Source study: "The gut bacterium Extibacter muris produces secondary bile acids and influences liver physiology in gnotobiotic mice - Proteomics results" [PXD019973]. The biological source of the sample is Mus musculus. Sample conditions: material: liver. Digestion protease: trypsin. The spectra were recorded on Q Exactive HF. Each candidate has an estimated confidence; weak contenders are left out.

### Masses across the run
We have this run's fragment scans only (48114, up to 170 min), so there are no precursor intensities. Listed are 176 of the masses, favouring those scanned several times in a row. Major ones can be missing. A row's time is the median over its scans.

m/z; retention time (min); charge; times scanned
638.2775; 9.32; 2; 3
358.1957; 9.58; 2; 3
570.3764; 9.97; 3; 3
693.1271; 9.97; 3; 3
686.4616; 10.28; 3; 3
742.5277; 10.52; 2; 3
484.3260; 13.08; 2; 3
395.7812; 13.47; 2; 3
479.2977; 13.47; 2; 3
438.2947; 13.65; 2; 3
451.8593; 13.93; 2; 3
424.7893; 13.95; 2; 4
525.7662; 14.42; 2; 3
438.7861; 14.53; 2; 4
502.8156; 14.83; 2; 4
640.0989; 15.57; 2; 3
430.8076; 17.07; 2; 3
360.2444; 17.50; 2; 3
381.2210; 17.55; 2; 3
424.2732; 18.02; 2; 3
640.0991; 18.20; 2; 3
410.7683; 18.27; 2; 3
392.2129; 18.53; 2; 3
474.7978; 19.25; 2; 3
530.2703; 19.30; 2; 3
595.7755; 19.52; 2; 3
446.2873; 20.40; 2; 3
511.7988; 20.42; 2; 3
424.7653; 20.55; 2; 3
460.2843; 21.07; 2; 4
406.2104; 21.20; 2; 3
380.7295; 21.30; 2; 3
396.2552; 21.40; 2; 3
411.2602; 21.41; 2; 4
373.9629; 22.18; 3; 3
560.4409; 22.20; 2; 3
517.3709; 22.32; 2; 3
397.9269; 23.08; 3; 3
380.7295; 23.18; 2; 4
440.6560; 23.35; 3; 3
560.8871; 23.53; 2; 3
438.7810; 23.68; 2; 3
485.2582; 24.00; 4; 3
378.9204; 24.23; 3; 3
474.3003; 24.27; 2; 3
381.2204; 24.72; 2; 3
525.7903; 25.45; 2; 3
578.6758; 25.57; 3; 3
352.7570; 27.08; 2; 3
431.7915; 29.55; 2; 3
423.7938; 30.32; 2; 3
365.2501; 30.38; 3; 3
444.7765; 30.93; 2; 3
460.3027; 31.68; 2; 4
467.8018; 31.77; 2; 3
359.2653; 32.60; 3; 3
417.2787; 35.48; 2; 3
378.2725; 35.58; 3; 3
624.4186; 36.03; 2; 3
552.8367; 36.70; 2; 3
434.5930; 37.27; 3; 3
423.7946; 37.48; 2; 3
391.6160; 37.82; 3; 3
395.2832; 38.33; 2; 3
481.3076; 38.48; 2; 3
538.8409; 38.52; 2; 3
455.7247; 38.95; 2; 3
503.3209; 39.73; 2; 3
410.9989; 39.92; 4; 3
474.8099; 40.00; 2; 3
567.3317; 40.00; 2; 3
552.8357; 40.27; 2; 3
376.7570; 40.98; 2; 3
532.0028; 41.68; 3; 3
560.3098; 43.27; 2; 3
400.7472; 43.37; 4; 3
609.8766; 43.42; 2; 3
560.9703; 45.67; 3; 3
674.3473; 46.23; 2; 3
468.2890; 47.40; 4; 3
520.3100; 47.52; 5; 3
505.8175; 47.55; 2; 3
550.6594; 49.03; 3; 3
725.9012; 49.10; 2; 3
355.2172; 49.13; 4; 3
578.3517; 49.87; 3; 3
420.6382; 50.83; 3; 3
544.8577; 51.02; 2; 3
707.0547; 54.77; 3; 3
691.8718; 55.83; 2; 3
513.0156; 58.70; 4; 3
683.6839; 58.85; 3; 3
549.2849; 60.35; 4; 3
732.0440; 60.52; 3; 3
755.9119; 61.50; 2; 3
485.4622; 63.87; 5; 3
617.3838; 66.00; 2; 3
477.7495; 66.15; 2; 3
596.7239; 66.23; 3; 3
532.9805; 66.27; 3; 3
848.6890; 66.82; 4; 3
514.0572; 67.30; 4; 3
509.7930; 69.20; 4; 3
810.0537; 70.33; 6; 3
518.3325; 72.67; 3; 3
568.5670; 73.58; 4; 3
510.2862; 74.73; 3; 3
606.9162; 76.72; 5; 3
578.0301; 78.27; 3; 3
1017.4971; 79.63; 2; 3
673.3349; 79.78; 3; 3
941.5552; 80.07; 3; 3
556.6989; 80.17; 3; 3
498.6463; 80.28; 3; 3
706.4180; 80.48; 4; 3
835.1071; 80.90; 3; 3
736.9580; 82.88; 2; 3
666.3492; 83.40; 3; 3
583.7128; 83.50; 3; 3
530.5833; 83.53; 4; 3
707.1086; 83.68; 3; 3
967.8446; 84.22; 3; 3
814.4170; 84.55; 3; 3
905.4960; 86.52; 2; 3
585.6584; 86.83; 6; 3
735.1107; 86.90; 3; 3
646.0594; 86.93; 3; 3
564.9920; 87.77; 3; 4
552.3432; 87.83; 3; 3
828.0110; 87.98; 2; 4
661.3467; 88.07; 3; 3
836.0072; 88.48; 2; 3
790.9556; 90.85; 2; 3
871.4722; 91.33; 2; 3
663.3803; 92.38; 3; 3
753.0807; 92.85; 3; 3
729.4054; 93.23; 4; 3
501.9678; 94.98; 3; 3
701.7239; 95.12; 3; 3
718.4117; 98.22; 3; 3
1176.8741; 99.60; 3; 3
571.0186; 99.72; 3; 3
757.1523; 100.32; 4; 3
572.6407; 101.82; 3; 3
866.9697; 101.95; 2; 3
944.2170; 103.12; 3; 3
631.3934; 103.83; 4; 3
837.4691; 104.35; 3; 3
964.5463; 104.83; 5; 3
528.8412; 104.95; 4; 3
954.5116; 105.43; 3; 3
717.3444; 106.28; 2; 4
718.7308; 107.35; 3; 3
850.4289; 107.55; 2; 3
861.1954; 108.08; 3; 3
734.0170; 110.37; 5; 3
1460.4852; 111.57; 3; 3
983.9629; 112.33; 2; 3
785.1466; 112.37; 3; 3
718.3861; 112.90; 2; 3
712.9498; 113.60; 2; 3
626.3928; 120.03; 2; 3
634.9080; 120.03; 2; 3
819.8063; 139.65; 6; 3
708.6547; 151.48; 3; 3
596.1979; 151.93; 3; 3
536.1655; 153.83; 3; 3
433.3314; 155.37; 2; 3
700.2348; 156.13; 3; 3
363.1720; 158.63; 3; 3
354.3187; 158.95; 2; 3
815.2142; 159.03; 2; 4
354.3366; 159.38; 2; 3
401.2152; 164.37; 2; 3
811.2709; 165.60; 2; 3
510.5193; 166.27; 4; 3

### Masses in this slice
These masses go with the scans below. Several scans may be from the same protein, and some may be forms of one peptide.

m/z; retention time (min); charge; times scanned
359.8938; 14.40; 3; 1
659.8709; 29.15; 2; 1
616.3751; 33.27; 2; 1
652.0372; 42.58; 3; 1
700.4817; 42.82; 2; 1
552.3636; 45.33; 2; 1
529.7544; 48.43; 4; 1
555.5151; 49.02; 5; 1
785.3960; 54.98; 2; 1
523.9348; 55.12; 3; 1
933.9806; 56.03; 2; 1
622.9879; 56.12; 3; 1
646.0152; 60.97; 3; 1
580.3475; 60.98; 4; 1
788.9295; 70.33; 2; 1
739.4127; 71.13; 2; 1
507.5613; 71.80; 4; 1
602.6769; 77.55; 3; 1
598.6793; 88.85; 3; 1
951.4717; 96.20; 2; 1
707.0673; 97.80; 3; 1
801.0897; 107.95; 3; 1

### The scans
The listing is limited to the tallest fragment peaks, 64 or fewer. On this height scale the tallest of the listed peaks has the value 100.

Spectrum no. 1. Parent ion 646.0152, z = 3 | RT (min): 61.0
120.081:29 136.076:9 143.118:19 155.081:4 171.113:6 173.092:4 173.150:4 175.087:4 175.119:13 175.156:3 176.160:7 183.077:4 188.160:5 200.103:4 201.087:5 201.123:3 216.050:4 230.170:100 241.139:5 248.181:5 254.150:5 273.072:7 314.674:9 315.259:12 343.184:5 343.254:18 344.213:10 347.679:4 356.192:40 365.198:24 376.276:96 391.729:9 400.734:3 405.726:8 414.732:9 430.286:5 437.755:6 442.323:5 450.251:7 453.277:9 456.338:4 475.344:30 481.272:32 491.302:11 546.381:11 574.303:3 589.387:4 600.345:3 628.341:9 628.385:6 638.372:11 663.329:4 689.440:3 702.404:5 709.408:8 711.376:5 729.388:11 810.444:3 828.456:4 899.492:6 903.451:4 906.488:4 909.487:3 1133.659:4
Peptide candidates:
#1 (+229.16)-NHFTVAQAEAFDK(+229.16) - 0.99
Source protein: Sulfotransferase 2A8 (Sult2a8, Q8BGL3) (or a close relative)
Peak identities: 120.081 is F immonium; 143.118 is int VA-CO; 171.113 is int VA; 173.092 is int AE-CO; 183.077 is int AE-H2O; 200.103 is int AQ; 201.087 is int AE; 201.123 is int TV; 230.170 is intact tag; 241.139 is b2++; 314.674 is b3++; 344.213 is b1; 356.192 is b4-H2O++; 365.198 is b4++; 376.276 is y1; 405.726 is b5-H2O++; 414.732 is b5++; 450.251 is b6++; 453.277 is a2; 481.272 is b2; 491.302 is y2; 600.345 is a3; 628.341 is b3; 638.372 is y3; 709.408 is y4; 711.376 is b4-H2O; 729.388 is b4; 810.444 is b5-H2O; 828.456 is b5; 899.492 is b6; 909.487 is y6

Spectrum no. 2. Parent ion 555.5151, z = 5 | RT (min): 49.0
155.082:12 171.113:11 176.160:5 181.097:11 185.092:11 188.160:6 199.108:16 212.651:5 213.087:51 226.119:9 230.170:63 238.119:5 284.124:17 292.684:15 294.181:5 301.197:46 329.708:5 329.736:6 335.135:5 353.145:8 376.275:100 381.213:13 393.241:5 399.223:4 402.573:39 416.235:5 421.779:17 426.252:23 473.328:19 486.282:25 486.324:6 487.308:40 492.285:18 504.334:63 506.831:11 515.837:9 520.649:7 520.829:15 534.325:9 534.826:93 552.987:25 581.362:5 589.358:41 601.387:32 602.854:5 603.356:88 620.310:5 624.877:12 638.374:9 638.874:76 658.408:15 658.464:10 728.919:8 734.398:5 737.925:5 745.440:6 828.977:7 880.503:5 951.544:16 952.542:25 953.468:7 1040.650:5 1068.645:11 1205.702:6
Peptide candidates:
#1 (+229.16)-AK(+229.16)PSPEHAPTISAPDASGPQK(+229.16) - 0.99
Source protein: Peroxisomal biogenesis factor 19 (Pex19, Q8VCI5)
Peak identities: 155.082 is int GP; 171.113 is int PT-CO; 181.097 is int PT-H2O; 185.092 is int PS; 199.108 is int PT; 213.087 is int PD; 226.119 is int PQ; 230.170 is intact tag; 284.124 is int APD; 292.684 is y3-NH3++; 301.197 is y3++; 329.708 is y4++; 329.736 is b2++; 376.275 is y1; 399.223 is int PTIS; 402.573 is b7+++; 421.779 is b4++; 426.252 is b8+++; 486.324 is y2-H2O; 487.308 is y2-NH3; 492.285 is b10+++; 504.334 is y2; 534.826 is b6++; 601.387 is y3; 603.356 is b7++; 638.874 is b8++; 658.408 is y4; 658.464 is b2; 728.919 is b10-H2O++; 737.925 is b10++; 745.440 is y5; 828.977 is b12-H2O++; 1040.650 is a6; 1068.645 is b6; 1205.702 is b7

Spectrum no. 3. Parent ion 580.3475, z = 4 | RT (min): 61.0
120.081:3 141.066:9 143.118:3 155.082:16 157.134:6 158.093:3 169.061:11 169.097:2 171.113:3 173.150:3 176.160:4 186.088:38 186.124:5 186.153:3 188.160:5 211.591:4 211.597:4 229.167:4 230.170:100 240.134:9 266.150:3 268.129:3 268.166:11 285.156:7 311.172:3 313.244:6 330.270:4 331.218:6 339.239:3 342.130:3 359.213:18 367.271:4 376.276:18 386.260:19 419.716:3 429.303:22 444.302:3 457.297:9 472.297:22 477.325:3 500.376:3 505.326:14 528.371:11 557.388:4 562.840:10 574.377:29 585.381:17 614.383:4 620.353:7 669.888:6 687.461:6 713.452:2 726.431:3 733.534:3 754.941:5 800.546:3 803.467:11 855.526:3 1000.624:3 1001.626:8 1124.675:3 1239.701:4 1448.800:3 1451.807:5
Peptide candidates:
#1 ANVAK(+229.16)PGLVDDFEK(+229.16)K(+229.16) - 0.99
Source protein: ATP synthase peripheral stalk subunit d, mitochondrial (Atp5pd, Q9DCX2)
Peak identities: 120.081 is F immonium; 158.093 is a2; 169.061 is b2-NH3; 186.088 is b2; 230.170 is intact tag; 268.129 is b3-NH3; 268.166 is int PGL; 285.156 is b3; 367.271 is y2++; 376.276 is y1; 505.326 is y4++; 528.371 is int VAK(+229.16); 562.840 is y5++; 620.353 is y6++; 669.888 is y7++; 713.452 is b5; 726.431 is y8++; 733.534 is y2; 754.941 is y9++; 803.467 is y10++; 1124.675 is y5; 1239.701 is y6

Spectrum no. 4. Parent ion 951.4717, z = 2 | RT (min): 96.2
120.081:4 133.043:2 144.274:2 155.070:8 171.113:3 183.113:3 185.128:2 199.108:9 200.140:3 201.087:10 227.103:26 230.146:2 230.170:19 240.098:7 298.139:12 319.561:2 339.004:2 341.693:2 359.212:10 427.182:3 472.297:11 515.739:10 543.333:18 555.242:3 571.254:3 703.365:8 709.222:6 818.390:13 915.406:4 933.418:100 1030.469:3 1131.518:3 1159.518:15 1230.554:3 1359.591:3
Peptide candidates:
#1 (+229.16)-ELAC(+57.02)DDPEAEQVALL - 0.99
Source protein: Alpha-2-HS-glycoprotein (Ahsg, P29699)
Peak identities: 133.043 is C(cam) immonium; 171.113 is int VA; 185.128 is int LA; 199.108 is int PE-CO; 201.087 is int EA; 227.103 is int PE; 230.170 is intact tag; 298.139 is int PEA; 359.212 is b1; 427.182 is int PEAE; 472.297 is b2; 543.333 is b3; 555.242 is int PEAEQ; 703.365 is b4; 818.390 is b5; 915.406 is b6-H2O; 933.418 is b6; 1030.469 is b7; 1131.518 is a8; 1159.518 is b8; 1230.554 is b9; 1359.591 is b10

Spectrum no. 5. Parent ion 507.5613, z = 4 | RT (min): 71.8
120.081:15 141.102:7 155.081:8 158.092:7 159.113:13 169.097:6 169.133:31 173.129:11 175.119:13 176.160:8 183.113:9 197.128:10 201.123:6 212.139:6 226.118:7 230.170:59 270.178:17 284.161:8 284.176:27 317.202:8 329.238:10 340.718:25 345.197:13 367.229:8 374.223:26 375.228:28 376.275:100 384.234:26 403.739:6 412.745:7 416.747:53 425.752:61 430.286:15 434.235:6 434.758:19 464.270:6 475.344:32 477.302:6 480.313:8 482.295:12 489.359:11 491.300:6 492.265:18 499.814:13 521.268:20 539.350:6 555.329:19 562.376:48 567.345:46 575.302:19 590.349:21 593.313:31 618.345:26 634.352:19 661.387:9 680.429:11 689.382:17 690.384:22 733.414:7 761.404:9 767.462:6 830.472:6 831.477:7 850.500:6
Peptide candidates:
#1 (+229.16)-VTHLSTLQVGSLSVK(+229.16) - 0.99
Source protein: Hydroxyacylglutathione hydrolase, mitochondrial (Hagh, Q99KB8)
Peak identities: 173.129 is int LS-CO; 183.113 is int LS-H2O; 201.123 is int LS; 230.170 is intact tag; 284.176 is b3++; 329.238 is b1; 340.718 is b4++; 375.228 is b5-H2O++; 376.275 is y1; 384.234 is b5++; 425.752 is b6-H2O++; 430.286 is b2; 434.758 is b6++; 475.344 is y2; 482.295 is b7-H2O++; 491.300 is b7++; 539.350 is a3; 555.329 is b8++; 562.376 is y3; 567.345 is b3; 680.429 is b4; 767.462 is b5; 850.500 is b6-H2O

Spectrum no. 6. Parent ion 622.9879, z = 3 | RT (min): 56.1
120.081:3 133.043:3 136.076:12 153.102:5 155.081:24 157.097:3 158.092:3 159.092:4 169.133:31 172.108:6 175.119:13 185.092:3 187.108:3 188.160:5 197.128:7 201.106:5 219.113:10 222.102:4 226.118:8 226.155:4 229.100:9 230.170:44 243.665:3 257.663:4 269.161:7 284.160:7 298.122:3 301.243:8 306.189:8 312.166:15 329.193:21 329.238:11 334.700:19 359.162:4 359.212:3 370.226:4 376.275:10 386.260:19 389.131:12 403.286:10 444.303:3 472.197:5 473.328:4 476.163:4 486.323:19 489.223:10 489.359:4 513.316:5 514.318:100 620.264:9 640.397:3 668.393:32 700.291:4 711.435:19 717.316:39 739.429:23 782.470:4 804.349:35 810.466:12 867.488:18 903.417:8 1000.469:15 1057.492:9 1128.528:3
Peptide candidates:
#1 (+229.16)-VGQPGAAGPVSPMC(+57.02)PGR - 0.99
Source protein: Alpha-2-HS-glycoprotein (Ahsg, P29699)
Peak identities: 133.043 is C(cam) immonium; 155.081 is int PG; 157.097 is int SP-CO; 158.092 is y1-NH3; 169.133 is int PV-CO; 175.119 is y1; 185.092 is int SP; 187.108 is int VS; 197.128 is int PV; 201.106 is int PM-CO; 226.118 is int QP; 229.100 is int PM; 230.170 is intact tag; 284.160 is int PVS; 301.243 is a1; 312.166 is y3-NH3; 329.193 is y3; 329.238 is b1; 359.162 is y6++; 386.260 is b2; 389.131 is int PMC(+57.02); 472.197 is y4-NH3; 476.163 is int SPMC(+57.02); 486.323 is a3; 489.223 is y4; 514.318 is b3; 620.264 is y5; 640.397 is a5; 668.393 is b5; 700.291 is y6-NH3; 711.435 is a6; 717.316 is y6; 739.429 is b6; 782.470 is a7; 804.349 is y7; 810.466 is b7; 867.488 is b8; 903.417 is y8; 1000.469 is y9; 1057.492 is y10; 1128.528 is y11

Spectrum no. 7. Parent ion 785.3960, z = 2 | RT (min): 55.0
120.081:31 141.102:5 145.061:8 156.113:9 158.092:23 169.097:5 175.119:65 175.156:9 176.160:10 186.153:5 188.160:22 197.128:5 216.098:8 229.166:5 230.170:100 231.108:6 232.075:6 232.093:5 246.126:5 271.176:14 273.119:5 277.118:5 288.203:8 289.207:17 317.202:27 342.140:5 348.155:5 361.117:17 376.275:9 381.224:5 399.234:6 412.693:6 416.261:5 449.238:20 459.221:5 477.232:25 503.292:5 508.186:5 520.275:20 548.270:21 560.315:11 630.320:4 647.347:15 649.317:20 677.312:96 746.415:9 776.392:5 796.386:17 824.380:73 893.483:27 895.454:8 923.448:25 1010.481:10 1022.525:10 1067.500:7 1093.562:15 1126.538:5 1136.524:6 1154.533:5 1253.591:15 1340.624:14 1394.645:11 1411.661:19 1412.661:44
Peptide candidates:
#1 (+229.16)-SC(+57.02)AEFVSGSQLR - 0.99
Source protein: ATP synthase peripheral stalk subunit d, mitochondrial (Atp5pd, Q9DCX2)
Peak identities: 120.081 is F immonium; 145.061 is int SG; 158.092 is y1-NH3; 175.119 is y1; 216.098 is int SQ; 230.170 is intact tag; 232.075 is int C(+57.02)A; 232.093 is int SGS; 271.176 is y2-NH3; 273.119 is int GSQ; 277.118 is int EF; 288.203 is y2; 289.207 is a1; 317.202 is b1; 348.155 is int AEF; 361.117 is int C(+57.02)AE; 399.234 is y3-NH3; 416.261 is y3; 449.238 is a2; 459.221 is b2-H2O; 477.232 is b2; 503.292 is y4; 508.186 is int C(+57.02)AEF; 520.275 is a3; 548.270 is b3; 560.315 is y5; 630.320 is y6-NH3; 647.347 is y6; 649.317 is a4; 677.312 is b4; 746.415 is y7; 776.392 is precursor-H2O++; 796.386 is a5; 824.380 is b5; 893.483 is y8; 895.454 is a6; 923.448 is b6; 1010.481 is b7; 1022.525 is y9; 1067.500 is b8; 1093.562 is y10; 1126.538 is a9; 1136.524 is b9-H2O; 1154.533 is b9; 1253.591 is y11

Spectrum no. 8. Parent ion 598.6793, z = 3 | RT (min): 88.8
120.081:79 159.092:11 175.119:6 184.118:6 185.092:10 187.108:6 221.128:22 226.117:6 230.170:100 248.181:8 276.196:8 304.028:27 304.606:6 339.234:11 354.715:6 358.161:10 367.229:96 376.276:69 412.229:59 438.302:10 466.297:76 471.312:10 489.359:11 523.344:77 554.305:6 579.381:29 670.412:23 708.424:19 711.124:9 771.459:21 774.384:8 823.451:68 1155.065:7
Peptide candidates:
#1 (+229.16)-HVLEDVTTFFK(+229.16) - 0.99
Source protein: COMM domain-containing protein 8 (Commd8, Q9CZG3)
Peak identities: 120.081 is F immonium; 184.118 is b1++; 230.170 is intact tag; 339.234 is a1; 354.715 is b4++; 358.161 is int LED; 367.229 is b1; 376.276 is y1; 412.229 is b5++; 438.302 is a2; 466.297 is b2; 523.344 is y2; 579.381 is b3; 670.412 is y3; 708.424 is b4; 771.459 is y4; 823.451 is b5

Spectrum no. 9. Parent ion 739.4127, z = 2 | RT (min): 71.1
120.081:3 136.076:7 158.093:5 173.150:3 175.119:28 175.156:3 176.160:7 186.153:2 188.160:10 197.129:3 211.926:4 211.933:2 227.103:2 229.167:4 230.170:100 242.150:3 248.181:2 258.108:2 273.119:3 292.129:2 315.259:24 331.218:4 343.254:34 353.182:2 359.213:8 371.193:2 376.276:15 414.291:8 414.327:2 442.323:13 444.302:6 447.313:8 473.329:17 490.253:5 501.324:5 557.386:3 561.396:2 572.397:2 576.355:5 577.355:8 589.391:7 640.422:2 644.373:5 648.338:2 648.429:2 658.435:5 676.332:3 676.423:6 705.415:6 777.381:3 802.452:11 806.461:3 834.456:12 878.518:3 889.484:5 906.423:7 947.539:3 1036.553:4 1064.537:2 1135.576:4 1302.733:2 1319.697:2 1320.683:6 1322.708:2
Peptide candidates:
#1 (+229.16)-LAYQELQIDR - 0.99
Source protein: ADP-ribosylation factor GTPase-activating protein 2 (Arfgap2, Q99K28)
Peak identities: 136.076 is Y immonium; 158.093 is y1-NH3; 175.119 is y1; 230.170 is intact tag; 273.119 is y2-NH3; 315.259 is a1; 343.254 is b1; 353.182 is int QEL-H2O; 371.193 is int QEL; 414.291 is b2; 577.355 is b3; 644.373 is y5; 705.415 is b4; 806.461 is a5; 834.456 is b5; 947.539 is b6; 1064.537 is y8; 1135.576 is y9
Further peaks fit a co-eluting peptide: (+229.16)-IVFSPEEAK(+229.16), 2+, precursor 739.44. Ions: 376.276 is y1; 442.323 is b2; 447.313 is y2; 576.355 is y3; 589.391 is b3; 676.423 is b4; 802.452 is y5; 889.484 is y6; 1036.553 is y7

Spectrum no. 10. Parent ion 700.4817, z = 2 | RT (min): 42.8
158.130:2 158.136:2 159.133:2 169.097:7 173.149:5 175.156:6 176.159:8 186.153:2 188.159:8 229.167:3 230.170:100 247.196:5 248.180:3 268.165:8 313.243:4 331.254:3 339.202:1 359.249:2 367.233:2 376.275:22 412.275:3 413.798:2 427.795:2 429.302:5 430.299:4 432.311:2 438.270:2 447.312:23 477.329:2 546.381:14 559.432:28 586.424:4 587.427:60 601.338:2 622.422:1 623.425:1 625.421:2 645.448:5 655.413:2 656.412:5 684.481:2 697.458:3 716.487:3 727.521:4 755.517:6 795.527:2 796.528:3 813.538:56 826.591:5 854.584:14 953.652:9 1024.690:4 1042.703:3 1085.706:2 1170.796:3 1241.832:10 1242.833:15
Peptide candidates:
#1 (+229.16)-K(+229.16)PAVVAK(+229.16) - 0.99
Source protein: Elongation factor 1-beta (Eef1b, O70251)
Peak identities: 169.097 is int PA; 230.170 is intact tag; 268.165 is int PAV; 359.249 is y1-NH3; 367.233 is int PAVV; 376.275 is y1; 427.795 is b4++; 429.302 is y2-H2O; 438.270 is int PAVVA; 447.312 is y2; 477.329 is b5++; 546.381 is y3; 559.432 is a1; 587.427 is b1; 645.448 is y4; 684.481 is b2; 716.487 is y5; 727.521 is a3; 755.517 is b3; 813.538 is y6; 826.591 is a4; 854.584 is b4; 953.652 is b5; 1024.690 is b6

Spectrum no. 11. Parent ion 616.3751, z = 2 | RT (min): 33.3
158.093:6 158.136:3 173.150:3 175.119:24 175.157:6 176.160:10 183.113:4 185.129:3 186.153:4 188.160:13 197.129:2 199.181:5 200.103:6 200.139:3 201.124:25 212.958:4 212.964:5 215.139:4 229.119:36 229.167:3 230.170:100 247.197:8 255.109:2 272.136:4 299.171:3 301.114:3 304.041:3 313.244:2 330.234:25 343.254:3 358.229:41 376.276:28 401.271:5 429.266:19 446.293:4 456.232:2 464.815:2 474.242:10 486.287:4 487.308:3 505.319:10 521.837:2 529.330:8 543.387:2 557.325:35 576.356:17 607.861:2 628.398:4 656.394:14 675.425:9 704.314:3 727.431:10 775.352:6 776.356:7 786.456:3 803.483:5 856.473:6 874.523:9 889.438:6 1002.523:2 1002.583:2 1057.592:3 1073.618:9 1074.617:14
Peptide candidates:
#1 (+229.16)-QAQVAEK(+229.16) - 0.99
Source protein: ADP-ribosylation factor GTPase-activating protein 2 (Arfgap2, Q99K28)
Peak identities: 230.170 is intact tag; 299.171 is int AQV; 330.234 is a1; 358.229 is b1; 376.276 is y1; 401.271 is a2; 429.266 is b2; 487.308 is y2-H2O; 505.319 is y2; 529.330 is a3; 557.325 is b3; 576.356 is y3; 607.861 is precursor-NH3++; 628.398 is a4; 656.394 is b4; 675.425 is y4; 727.431 is b5; 786.456 is y5-NH3; 803.483 is y5; 856.473 is b6; 874.523 is y6

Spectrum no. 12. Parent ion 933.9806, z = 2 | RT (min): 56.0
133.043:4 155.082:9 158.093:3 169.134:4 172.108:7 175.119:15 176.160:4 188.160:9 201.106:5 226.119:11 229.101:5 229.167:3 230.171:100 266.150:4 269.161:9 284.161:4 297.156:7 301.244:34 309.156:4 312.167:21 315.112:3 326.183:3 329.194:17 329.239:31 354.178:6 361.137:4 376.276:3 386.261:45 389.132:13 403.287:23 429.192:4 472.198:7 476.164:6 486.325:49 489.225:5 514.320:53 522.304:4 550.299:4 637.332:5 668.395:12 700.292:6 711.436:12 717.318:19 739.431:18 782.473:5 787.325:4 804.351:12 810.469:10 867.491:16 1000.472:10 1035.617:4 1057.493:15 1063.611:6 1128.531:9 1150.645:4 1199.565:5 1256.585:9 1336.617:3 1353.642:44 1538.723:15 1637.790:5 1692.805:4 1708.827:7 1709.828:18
Same neutral mass as scan 6, at another charge and at about the same time. The peaks in common include that scan's y1, y3, y4, y6, y7, y9, y10 and y11.
Peptide candidates:
#1 (+229.16)-VGQPGAAGPVSPMC(+57.02)PGR - 0.99
Source protein: Alpha-2-HS-glycoprotein (Ahsg, P29699)
Peak identities: 133.043 is C(cam) immonium; 155.082 is int PG; 158.093 is y1-NH3; 175.119 is y1; 201.106 is int PM-CO; 226.119 is int QP; 229.101 is int PM; 230.171 is intact tag; 266.150 is int PVS-H2O; 284.161 is int PVS; 297.156 is int PGAA; 301.244 is a1; 312.167 is y3-NH3; 315.112 is int C(+57.02)PG; 329.194 is y3; 329.239 is b1; 354.178 is int QPGA; 386.261 is b2; 389.132 is int PMC(+57.02); 472.198 is y4-NH3; 476.164 is int SPMC(+57.02); 486.325 is a3; 489.225 is y4; 514.320 is b3; 668.395 is b5; 700.292 is y6-NH3; 711.436 is a6; 717.318 is y6; 739.431 is b6; 782.473 is a7; 787.325 is y7-NH3; 804.351 is y7; 810.469 is b7; 867.491 is b8; 1000.472 is y9; 1035.617 is a10; 1057.493 is y10; 1063.611 is b10; 1128.531 is y11; 1150.645 is b11; 1199.565 is y12; 1256.585 is y13; 1336.617 is y14-NH3; 1353.642 is y14; 1538.723 is y16

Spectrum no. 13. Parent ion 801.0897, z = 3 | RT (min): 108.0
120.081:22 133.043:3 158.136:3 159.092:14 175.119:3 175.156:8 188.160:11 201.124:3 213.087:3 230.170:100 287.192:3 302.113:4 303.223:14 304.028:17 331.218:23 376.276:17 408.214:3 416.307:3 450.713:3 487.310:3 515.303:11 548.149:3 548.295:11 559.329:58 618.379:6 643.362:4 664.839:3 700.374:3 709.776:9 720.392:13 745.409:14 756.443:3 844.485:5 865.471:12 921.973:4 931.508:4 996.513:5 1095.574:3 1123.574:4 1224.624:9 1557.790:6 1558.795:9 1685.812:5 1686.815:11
Peptide candidates: none found

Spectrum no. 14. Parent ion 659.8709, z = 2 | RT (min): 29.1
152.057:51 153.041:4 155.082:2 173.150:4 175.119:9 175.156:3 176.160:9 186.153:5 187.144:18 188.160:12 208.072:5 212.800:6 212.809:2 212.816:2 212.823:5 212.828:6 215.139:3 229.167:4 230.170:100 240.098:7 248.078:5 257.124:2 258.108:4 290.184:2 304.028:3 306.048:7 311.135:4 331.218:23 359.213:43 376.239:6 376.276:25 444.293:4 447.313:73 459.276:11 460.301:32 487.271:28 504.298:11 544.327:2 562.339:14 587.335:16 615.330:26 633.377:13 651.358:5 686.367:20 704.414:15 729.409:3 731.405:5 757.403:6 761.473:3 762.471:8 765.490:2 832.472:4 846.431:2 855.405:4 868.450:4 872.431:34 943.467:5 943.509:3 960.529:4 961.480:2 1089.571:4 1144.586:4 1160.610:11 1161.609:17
Peptide candidates:
#1 (+229.16)-EQQAADAK(+229.16) - 0.99
Source protein: ADP-ribosylation factor GTPase-activating protein 2 (Arfgap2, Q99K28)
Peak identities: 230.170 is intact tag; 257.124 is int QQ; 258.108 is int AAD; 331.218 is a1; 359.213 is b1; 376.276 is y1; 447.313 is y2; 459.276 is a2; 487.271 is b2; 544.327 is y3-H2O; 562.339 is y3; 587.335 is a3; 615.330 is b3; 633.377 is y4; 651.358 is precursor-NH3++; 686.367 is b4; 704.414 is y5; 729.409 is a5; 757.403 is b5; 832.472 is y6; 855.405 is b6-NH3; 872.431 is b6; 943.467 is b7; 943.509 is y7-NH3; 960.529 is y7

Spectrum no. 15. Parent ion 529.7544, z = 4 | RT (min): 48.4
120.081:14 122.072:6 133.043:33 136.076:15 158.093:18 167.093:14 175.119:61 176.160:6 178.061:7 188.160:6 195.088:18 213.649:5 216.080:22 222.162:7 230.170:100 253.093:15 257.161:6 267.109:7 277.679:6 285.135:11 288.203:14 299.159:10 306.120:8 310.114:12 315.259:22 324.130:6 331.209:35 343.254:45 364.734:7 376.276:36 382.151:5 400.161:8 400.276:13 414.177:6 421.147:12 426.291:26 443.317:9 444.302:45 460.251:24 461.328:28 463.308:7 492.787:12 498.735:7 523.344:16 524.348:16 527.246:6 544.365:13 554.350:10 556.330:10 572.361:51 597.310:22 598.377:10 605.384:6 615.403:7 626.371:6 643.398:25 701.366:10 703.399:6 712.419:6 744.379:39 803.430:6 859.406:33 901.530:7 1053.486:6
Peptide candidates:
#1 (+229.16)-ITQAC(+57.02)MEGHDFHEGVR - 0.99
Source protein: 3-hydroxyisobutyryl-CoA hydrolase, mitochondrial (Hibch, Q8QZS1)
Peak identities: 120.081 is F immonium; 133.043 is C(cam) immonium; 158.093 is y1-NH3; 167.093 is int GH-CO; 175.119 is y1; 195.088 is int GH; 230.170 is intact tag; 253.093 is int HD; 257.161 is y2-NH3; 267.109 is int HE; 285.135 is int FH; 299.159 is y5++; 306.120 is int EGH-H2O; 310.114 is int GHD; 315.259 is a1; 324.130 is int EGH; 331.209 is y3; 343.254 is b1; 400.161 is int HDF; 414.177 is int FHE; 426.291 is b2-H2O; 444.302 is b2; 460.251 is y4; 498.735 is y8++; 527.246 is y9++; 544.365 is a3; 554.350 is b3-H2O; 572.361 is b3; 597.310 is y5; 615.403 is a4; 626.371 is b4-NH3; 643.398 is b4; 744.379 is y6; 803.430 is b5; 859.406 is y7; 1053.486 is y9

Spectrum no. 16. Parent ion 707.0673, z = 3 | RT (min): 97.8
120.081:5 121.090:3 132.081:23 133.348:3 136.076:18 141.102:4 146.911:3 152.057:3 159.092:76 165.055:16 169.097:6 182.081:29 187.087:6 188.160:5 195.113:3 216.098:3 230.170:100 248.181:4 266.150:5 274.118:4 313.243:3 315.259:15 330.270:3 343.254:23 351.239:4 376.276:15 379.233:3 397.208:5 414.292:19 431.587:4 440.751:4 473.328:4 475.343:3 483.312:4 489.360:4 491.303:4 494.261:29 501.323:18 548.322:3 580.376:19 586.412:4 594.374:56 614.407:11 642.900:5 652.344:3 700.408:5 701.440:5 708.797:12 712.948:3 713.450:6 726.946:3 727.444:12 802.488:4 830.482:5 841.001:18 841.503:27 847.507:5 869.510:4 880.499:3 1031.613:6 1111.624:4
Peptide candidates:
#1 (+229.16)-LASLSEK(+229.16)PPAIDWAY - 0.99
Source protein: ATP synthase peripheral stalk subunit d, mitochondrial (Atp5pd, Q9DCX2)
Peak identities: 136.076 is Y immonium; 141.102 is int PA-CO; 159.092 is W immonium; 169.097 is int PA; 182.081 is y1; 195.113 is int PP; 230.170 is intact tag; 266.150 is int PPA; 315.259 is a1; 343.254 is b1; 379.233 is int PPAI; 397.208 is int PAID; 414.292 is b2; 473.328 is a3; 483.312 is b3-H2O; 494.261 is int PPAID; 501.323 is b3; 586.412 is a4; 594.374 is b7++; 614.407 is b4; 642.900 is b8++; 701.440 is b5; 726.946 is b10++; 802.488 is a6; 830.482 is b6; 841.001 is b12++; 841.503 is b12++ isotope

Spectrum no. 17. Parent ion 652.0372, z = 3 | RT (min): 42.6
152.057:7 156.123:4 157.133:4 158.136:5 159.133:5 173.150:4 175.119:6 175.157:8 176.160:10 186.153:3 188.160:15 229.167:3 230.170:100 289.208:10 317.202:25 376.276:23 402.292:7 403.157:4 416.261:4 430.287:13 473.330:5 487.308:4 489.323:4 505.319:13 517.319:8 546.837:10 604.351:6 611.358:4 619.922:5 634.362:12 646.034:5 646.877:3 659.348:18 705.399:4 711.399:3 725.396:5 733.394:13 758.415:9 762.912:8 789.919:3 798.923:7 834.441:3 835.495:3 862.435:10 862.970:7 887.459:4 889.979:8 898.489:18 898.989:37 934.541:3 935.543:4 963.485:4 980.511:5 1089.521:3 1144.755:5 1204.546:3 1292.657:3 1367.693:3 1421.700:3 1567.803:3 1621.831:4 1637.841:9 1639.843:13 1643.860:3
Peptide candidates:
#1 (+229.16)-SLSSEETK(+229.16)EEK(+229.16) - 0.99
Source protein: Steroid receptor RNA activator 1 (Sra1, Q80VJ2)
Peak identities: 230.170 is intact tag; 289.208 is a1; 317.202 is b1; 376.276 is y1; 402.292 is a2; 430.287 is b2; 487.308 is y2-H2O; 489.323 is a3; 505.319 is y2; 517.319 is b3; 546.837 is y5++; 604.351 is b4; 611.358 is y6++; 634.362 is y3; 646.034 is precursor-H2O+++; 705.399 is a5; 725.396 is b9++; 733.394 is b5; 762.912 is y9++; 789.919 is b10++; 834.441 is a6; 862.435 is b6; 963.485 is b7

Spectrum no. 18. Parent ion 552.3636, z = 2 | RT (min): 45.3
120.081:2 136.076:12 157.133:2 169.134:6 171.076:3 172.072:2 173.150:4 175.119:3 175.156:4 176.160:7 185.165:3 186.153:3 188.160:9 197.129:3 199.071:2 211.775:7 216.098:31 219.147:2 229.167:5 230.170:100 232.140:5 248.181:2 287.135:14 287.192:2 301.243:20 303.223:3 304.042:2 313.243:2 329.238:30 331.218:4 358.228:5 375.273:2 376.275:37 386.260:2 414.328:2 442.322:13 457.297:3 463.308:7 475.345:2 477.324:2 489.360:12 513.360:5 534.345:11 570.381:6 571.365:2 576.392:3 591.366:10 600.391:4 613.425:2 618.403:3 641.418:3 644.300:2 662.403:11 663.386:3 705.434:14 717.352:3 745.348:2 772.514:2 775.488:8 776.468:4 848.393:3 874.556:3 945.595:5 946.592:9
Peptide candidates:
#1 (+229.16)-VIAGASK(+229.16) - 0.99
Source protein: Thyroid hormone receptor-associated protein 3 (Thrap3, Q569Z6)
Peak identities: 216.098 is int GAS; 230.170 is intact tag; 287.135 is int AGAS; 301.243 is a1; 329.238 is b1; 376.275 is y1; 414.328 is a2; 442.322 is b2; 463.308 is y2; 513.360 is b3; 534.345 is y3; 570.381 is b4; 591.366 is y4; 613.425 is a5; 641.418 is b5; 662.403 is y5; 775.488 is y6

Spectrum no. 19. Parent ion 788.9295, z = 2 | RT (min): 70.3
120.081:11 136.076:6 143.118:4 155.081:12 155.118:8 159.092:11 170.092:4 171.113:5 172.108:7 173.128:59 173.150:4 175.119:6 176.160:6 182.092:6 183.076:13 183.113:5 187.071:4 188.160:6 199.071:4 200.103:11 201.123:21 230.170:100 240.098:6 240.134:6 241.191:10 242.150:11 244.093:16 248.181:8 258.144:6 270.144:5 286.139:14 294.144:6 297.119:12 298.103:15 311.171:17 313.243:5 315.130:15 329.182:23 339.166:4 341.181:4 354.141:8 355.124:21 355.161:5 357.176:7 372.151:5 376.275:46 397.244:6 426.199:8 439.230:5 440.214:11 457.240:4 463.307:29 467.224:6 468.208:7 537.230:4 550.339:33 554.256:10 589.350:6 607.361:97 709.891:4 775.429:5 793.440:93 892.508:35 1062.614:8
Peptide candidates:
#1 SIQADGLVWGSSK(+229.16) - 0.99
Source protein: Elongation factor 1-beta (Eef1b, O70251)
Peak identities: 143.118 is int GL-CO; 159.092 is W immonium; 171.113 is int GL; 172.108 is int QA-CO; 173.128 is a2; 183.113 is b2-H2O; 187.071 is int AD; 200.103 is int QA; 201.123 is b2; 230.170 is intact tag; 242.150 is int IQ; 244.093 is int ADG; 286.139 is int DGL; 311.171 is b3-H2O; 315.130 is int QAD; 329.182 is b3; 357.176 is int ADGL; 372.151 is int QADG; 376.275 is y1; 463.307 is y2; 550.339 is y3; 554.256 is b6-H2O; 589.350 is y4-H2O; 607.361 is y4; 775.429 is y5-H2O; 793.440 is y5; 892.508 is y6; 1062.614 is y8

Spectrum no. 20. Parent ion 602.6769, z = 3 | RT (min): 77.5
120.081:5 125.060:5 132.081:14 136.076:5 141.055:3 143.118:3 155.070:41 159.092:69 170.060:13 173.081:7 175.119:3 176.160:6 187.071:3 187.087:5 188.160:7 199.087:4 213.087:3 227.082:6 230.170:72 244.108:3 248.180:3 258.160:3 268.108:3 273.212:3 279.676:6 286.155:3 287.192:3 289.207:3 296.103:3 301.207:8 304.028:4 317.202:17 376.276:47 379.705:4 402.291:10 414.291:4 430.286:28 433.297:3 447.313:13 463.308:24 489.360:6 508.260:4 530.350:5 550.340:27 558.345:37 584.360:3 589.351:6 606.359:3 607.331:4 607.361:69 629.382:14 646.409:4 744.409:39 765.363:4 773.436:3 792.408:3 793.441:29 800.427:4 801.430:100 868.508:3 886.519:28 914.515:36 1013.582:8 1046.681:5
Compared with scan 19, the neutral mass is about 229.16 Da heavier. Recurring here: scan 19's y1, y2, y3, y4 and y5. Shifted by that mass: scan 19's b2 to 430.286, b3 to 558.345.
Peptide candidates:
#1 (+229.16)-SIQADGLVWGSSK(+229.16) - 0.99
Source protein: Elongation factor 1-beta (Eef1b, O70251)
Peak identities: 159.092 is W immonium; 187.071 is int AD; 230.170 is intact tag; 244.108 is int WG; 258.160 is int VW-CO; 286.155 is int VW; 289.207 is a1; 317.202 is b1; 376.276 is y1; 402.291 is a2; 430.286 is b2; 463.308 is y2; 530.350 is a3; 550.340 is y3; 558.345 is b3; 589.351 is y4-H2O; 607.361 is y4; 629.382 is b4; 744.409 is b5; 773.436 is a6; 793.441 is y5; 801.430 is b6; 886.519 is a7; 914.515 is b7; 1013.582 is b8

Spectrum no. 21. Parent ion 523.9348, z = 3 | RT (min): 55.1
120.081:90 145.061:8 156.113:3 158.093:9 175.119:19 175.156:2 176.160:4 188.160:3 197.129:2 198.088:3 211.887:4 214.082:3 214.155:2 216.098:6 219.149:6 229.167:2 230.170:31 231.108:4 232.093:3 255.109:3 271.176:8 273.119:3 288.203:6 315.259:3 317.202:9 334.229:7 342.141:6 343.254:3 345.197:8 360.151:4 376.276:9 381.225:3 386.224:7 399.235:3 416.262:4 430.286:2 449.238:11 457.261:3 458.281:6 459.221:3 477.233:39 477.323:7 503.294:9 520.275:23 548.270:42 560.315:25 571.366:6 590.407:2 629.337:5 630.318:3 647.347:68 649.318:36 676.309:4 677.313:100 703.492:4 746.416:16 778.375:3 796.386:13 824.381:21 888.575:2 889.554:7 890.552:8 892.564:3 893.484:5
The same neutral mass as scan 7, at another charge and at about the same time. The peaks in common include scan 7's y1, y2, y3, y4, y5, y6, y7 and y8.
Peptide candidates:
#1 (+229.16)-SC(+57.02)AEFVSGSQLR - 0.99
Source protein: ATP synthase peripheral stalk subunit d, mitochondrial (Atp5pd, Q9DCX2)
Peak identities: 120.081 is F immonium; 145.061 is int SG; 158.093 is y1-NH3; 175.119 is y1; 198.088 is int SQ-H2O; 214.082 is int SGS-H2O; 216.098 is int SQ; 230.170 is intact tag; 232.093 is int SGS; 255.109 is int GSQ-H2O; 271.176 is y2-NH3; 273.119 is int GSQ; 288.203 is y2; 317.202 is b1; 360.151 is int SGSQ; 399.235 is y3-NH3; 416.262 is y3; 449.238 is a2; 459.221 is b2-H2O; 477.233 is b2; 503.294 is y4; 520.275 is a3; 548.270 is b3; 560.315 is y5; 629.337 is y6-H2O; 630.318 is y6-NH3; 647.347 is y6; 649.318 is a4; 677.313 is b4; 746.416 is y7; 796.386 is a5; 824.381 is b5; 893.484 is y8

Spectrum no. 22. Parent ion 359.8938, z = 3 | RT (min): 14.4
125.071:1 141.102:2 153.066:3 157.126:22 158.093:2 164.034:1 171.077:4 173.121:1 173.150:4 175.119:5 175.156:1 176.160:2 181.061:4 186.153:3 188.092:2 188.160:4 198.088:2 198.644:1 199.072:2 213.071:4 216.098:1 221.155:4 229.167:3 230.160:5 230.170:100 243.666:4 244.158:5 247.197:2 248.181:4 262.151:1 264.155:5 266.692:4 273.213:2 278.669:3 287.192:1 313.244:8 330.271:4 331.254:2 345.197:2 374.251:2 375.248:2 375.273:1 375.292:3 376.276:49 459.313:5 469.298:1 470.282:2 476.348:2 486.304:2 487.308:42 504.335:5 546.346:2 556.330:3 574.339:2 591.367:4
Peptide candidates:
#1 (+229.16)-SGLSAGK(+229.16) - 0.60
#2 (+229.16)-ASVSGAK(+229.16) - 0.10
Source protein: Methyl-CpG-binding domain protein 2 (Mbd2, Q9Z2E1), if the peptide is right
Peak identities for the leading candidate: 198.088 is int SAG-H2O; 216.098 is int SAG; 230.170 is intact tag; 244.158 is y3-NH3++; 376.276 is y1; 459.313 is a3; 469.298 is b3-H2O; 487.308 is b3; 504.335 is y3; 546.346 is a4; 556.330 is b4-H2O; 574.339 is b4; 591.367 is y4

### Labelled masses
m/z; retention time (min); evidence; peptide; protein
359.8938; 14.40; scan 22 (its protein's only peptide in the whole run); (+229.16)-SGLSAGK(+229.16) (uncertain); Mbd2, if the peptide is right (rests on one peptide)
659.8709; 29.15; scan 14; (+229.16)-EQQAADAK(+229.16); Arfgap2
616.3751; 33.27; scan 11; (+229.16)-QAQVAEK(+229.16); Arfgap2
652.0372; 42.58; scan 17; (+229.16)-SLSSEETK(+229.16)EEK(+229.16); Sra1
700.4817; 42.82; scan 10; (+229.16)-K(+229.16)PAVVAK(+229.16); Eef1b
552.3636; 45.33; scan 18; (+229.16)-VIAGASK(+229.16); Thrap3
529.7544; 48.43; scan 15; (+229.16)-ITQAC(+57.02)MEGHDFHEGVR; Hibch
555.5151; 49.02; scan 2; (+229.16)-AK(+229.16)PSPEHAPTISAPDASGPQK(+229.16); Pex19
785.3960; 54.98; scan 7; (+229.16)-SC(+57.02)AEFVSGSQLR; Atp5pd
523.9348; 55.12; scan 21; (+229.16)-SC(+57.02)AEFVSGSQLR; Atp5pd
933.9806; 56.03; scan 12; (+229.16)-VGQPGAAGPVSPMC(+57.02)PGR; Ahsg
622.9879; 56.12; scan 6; (+229.16)-VGQPGAAGPVSPMC(+57.02)PGR; Ahsg
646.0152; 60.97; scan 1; (+229.16)-NHFTVAQAEAFDK(+229.16); Sult2a8 (or a close relative)
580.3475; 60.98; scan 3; ANVAK(+229.16)PGLVDDFEK(+229.16)K(+229.16); Atp5pd
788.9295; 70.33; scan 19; SIQADGLVWGSSK(+229.16); Eef1b
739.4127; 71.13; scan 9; (+229.16)-LAYQELQIDR; Arfgap2
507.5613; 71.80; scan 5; (+229.16)-VTHLSTLQVGSLSVK(+229.16); Hagh
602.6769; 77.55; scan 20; (+229.16)-SIQADGLVWGSSK(+229.16); Eef1b
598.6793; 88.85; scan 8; (+229.16)-HVLEDVTTFFK(+229.16); Commd8
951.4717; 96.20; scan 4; (+229.16)-ELAC(+57.02)DDPEAEQVALL; Ahsg
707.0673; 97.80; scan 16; (+229.16)-LASLSEK(+229.16)PPAIDWAY; Atp5pd
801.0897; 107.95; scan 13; no label; -

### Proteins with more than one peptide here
- Scans 3, 7, 16 and 21: 3 peptides of ATP synthase peripheral stalk subunit d, mitochondrial (Atp5pd, Q9DCX2). These scans cover residues 42-56, 59-73 and 100-111 of its 161 residues.
- Scans 4, 6 and 12: 2 peptides of Alpha-2-HS-glycoprotein (Ahsg, P29699). These scans cover residues 29-43 and 323-339 of its 345 residues.
- Scans 9, 11 and 14: 3 peptides of ADP-ribosylation factor GTPase-activating protein 2 (Arfgap2, Q99K28). These scans cover residues 246-252, 255-262 and 275-284 of its 520 residues.
- Scans 10, 19 and 20: 2 peptides of Elongation factor 1-beta (Eef1b, O70251). These scans cover residues 133-139 and 164-176 of its 225 residues.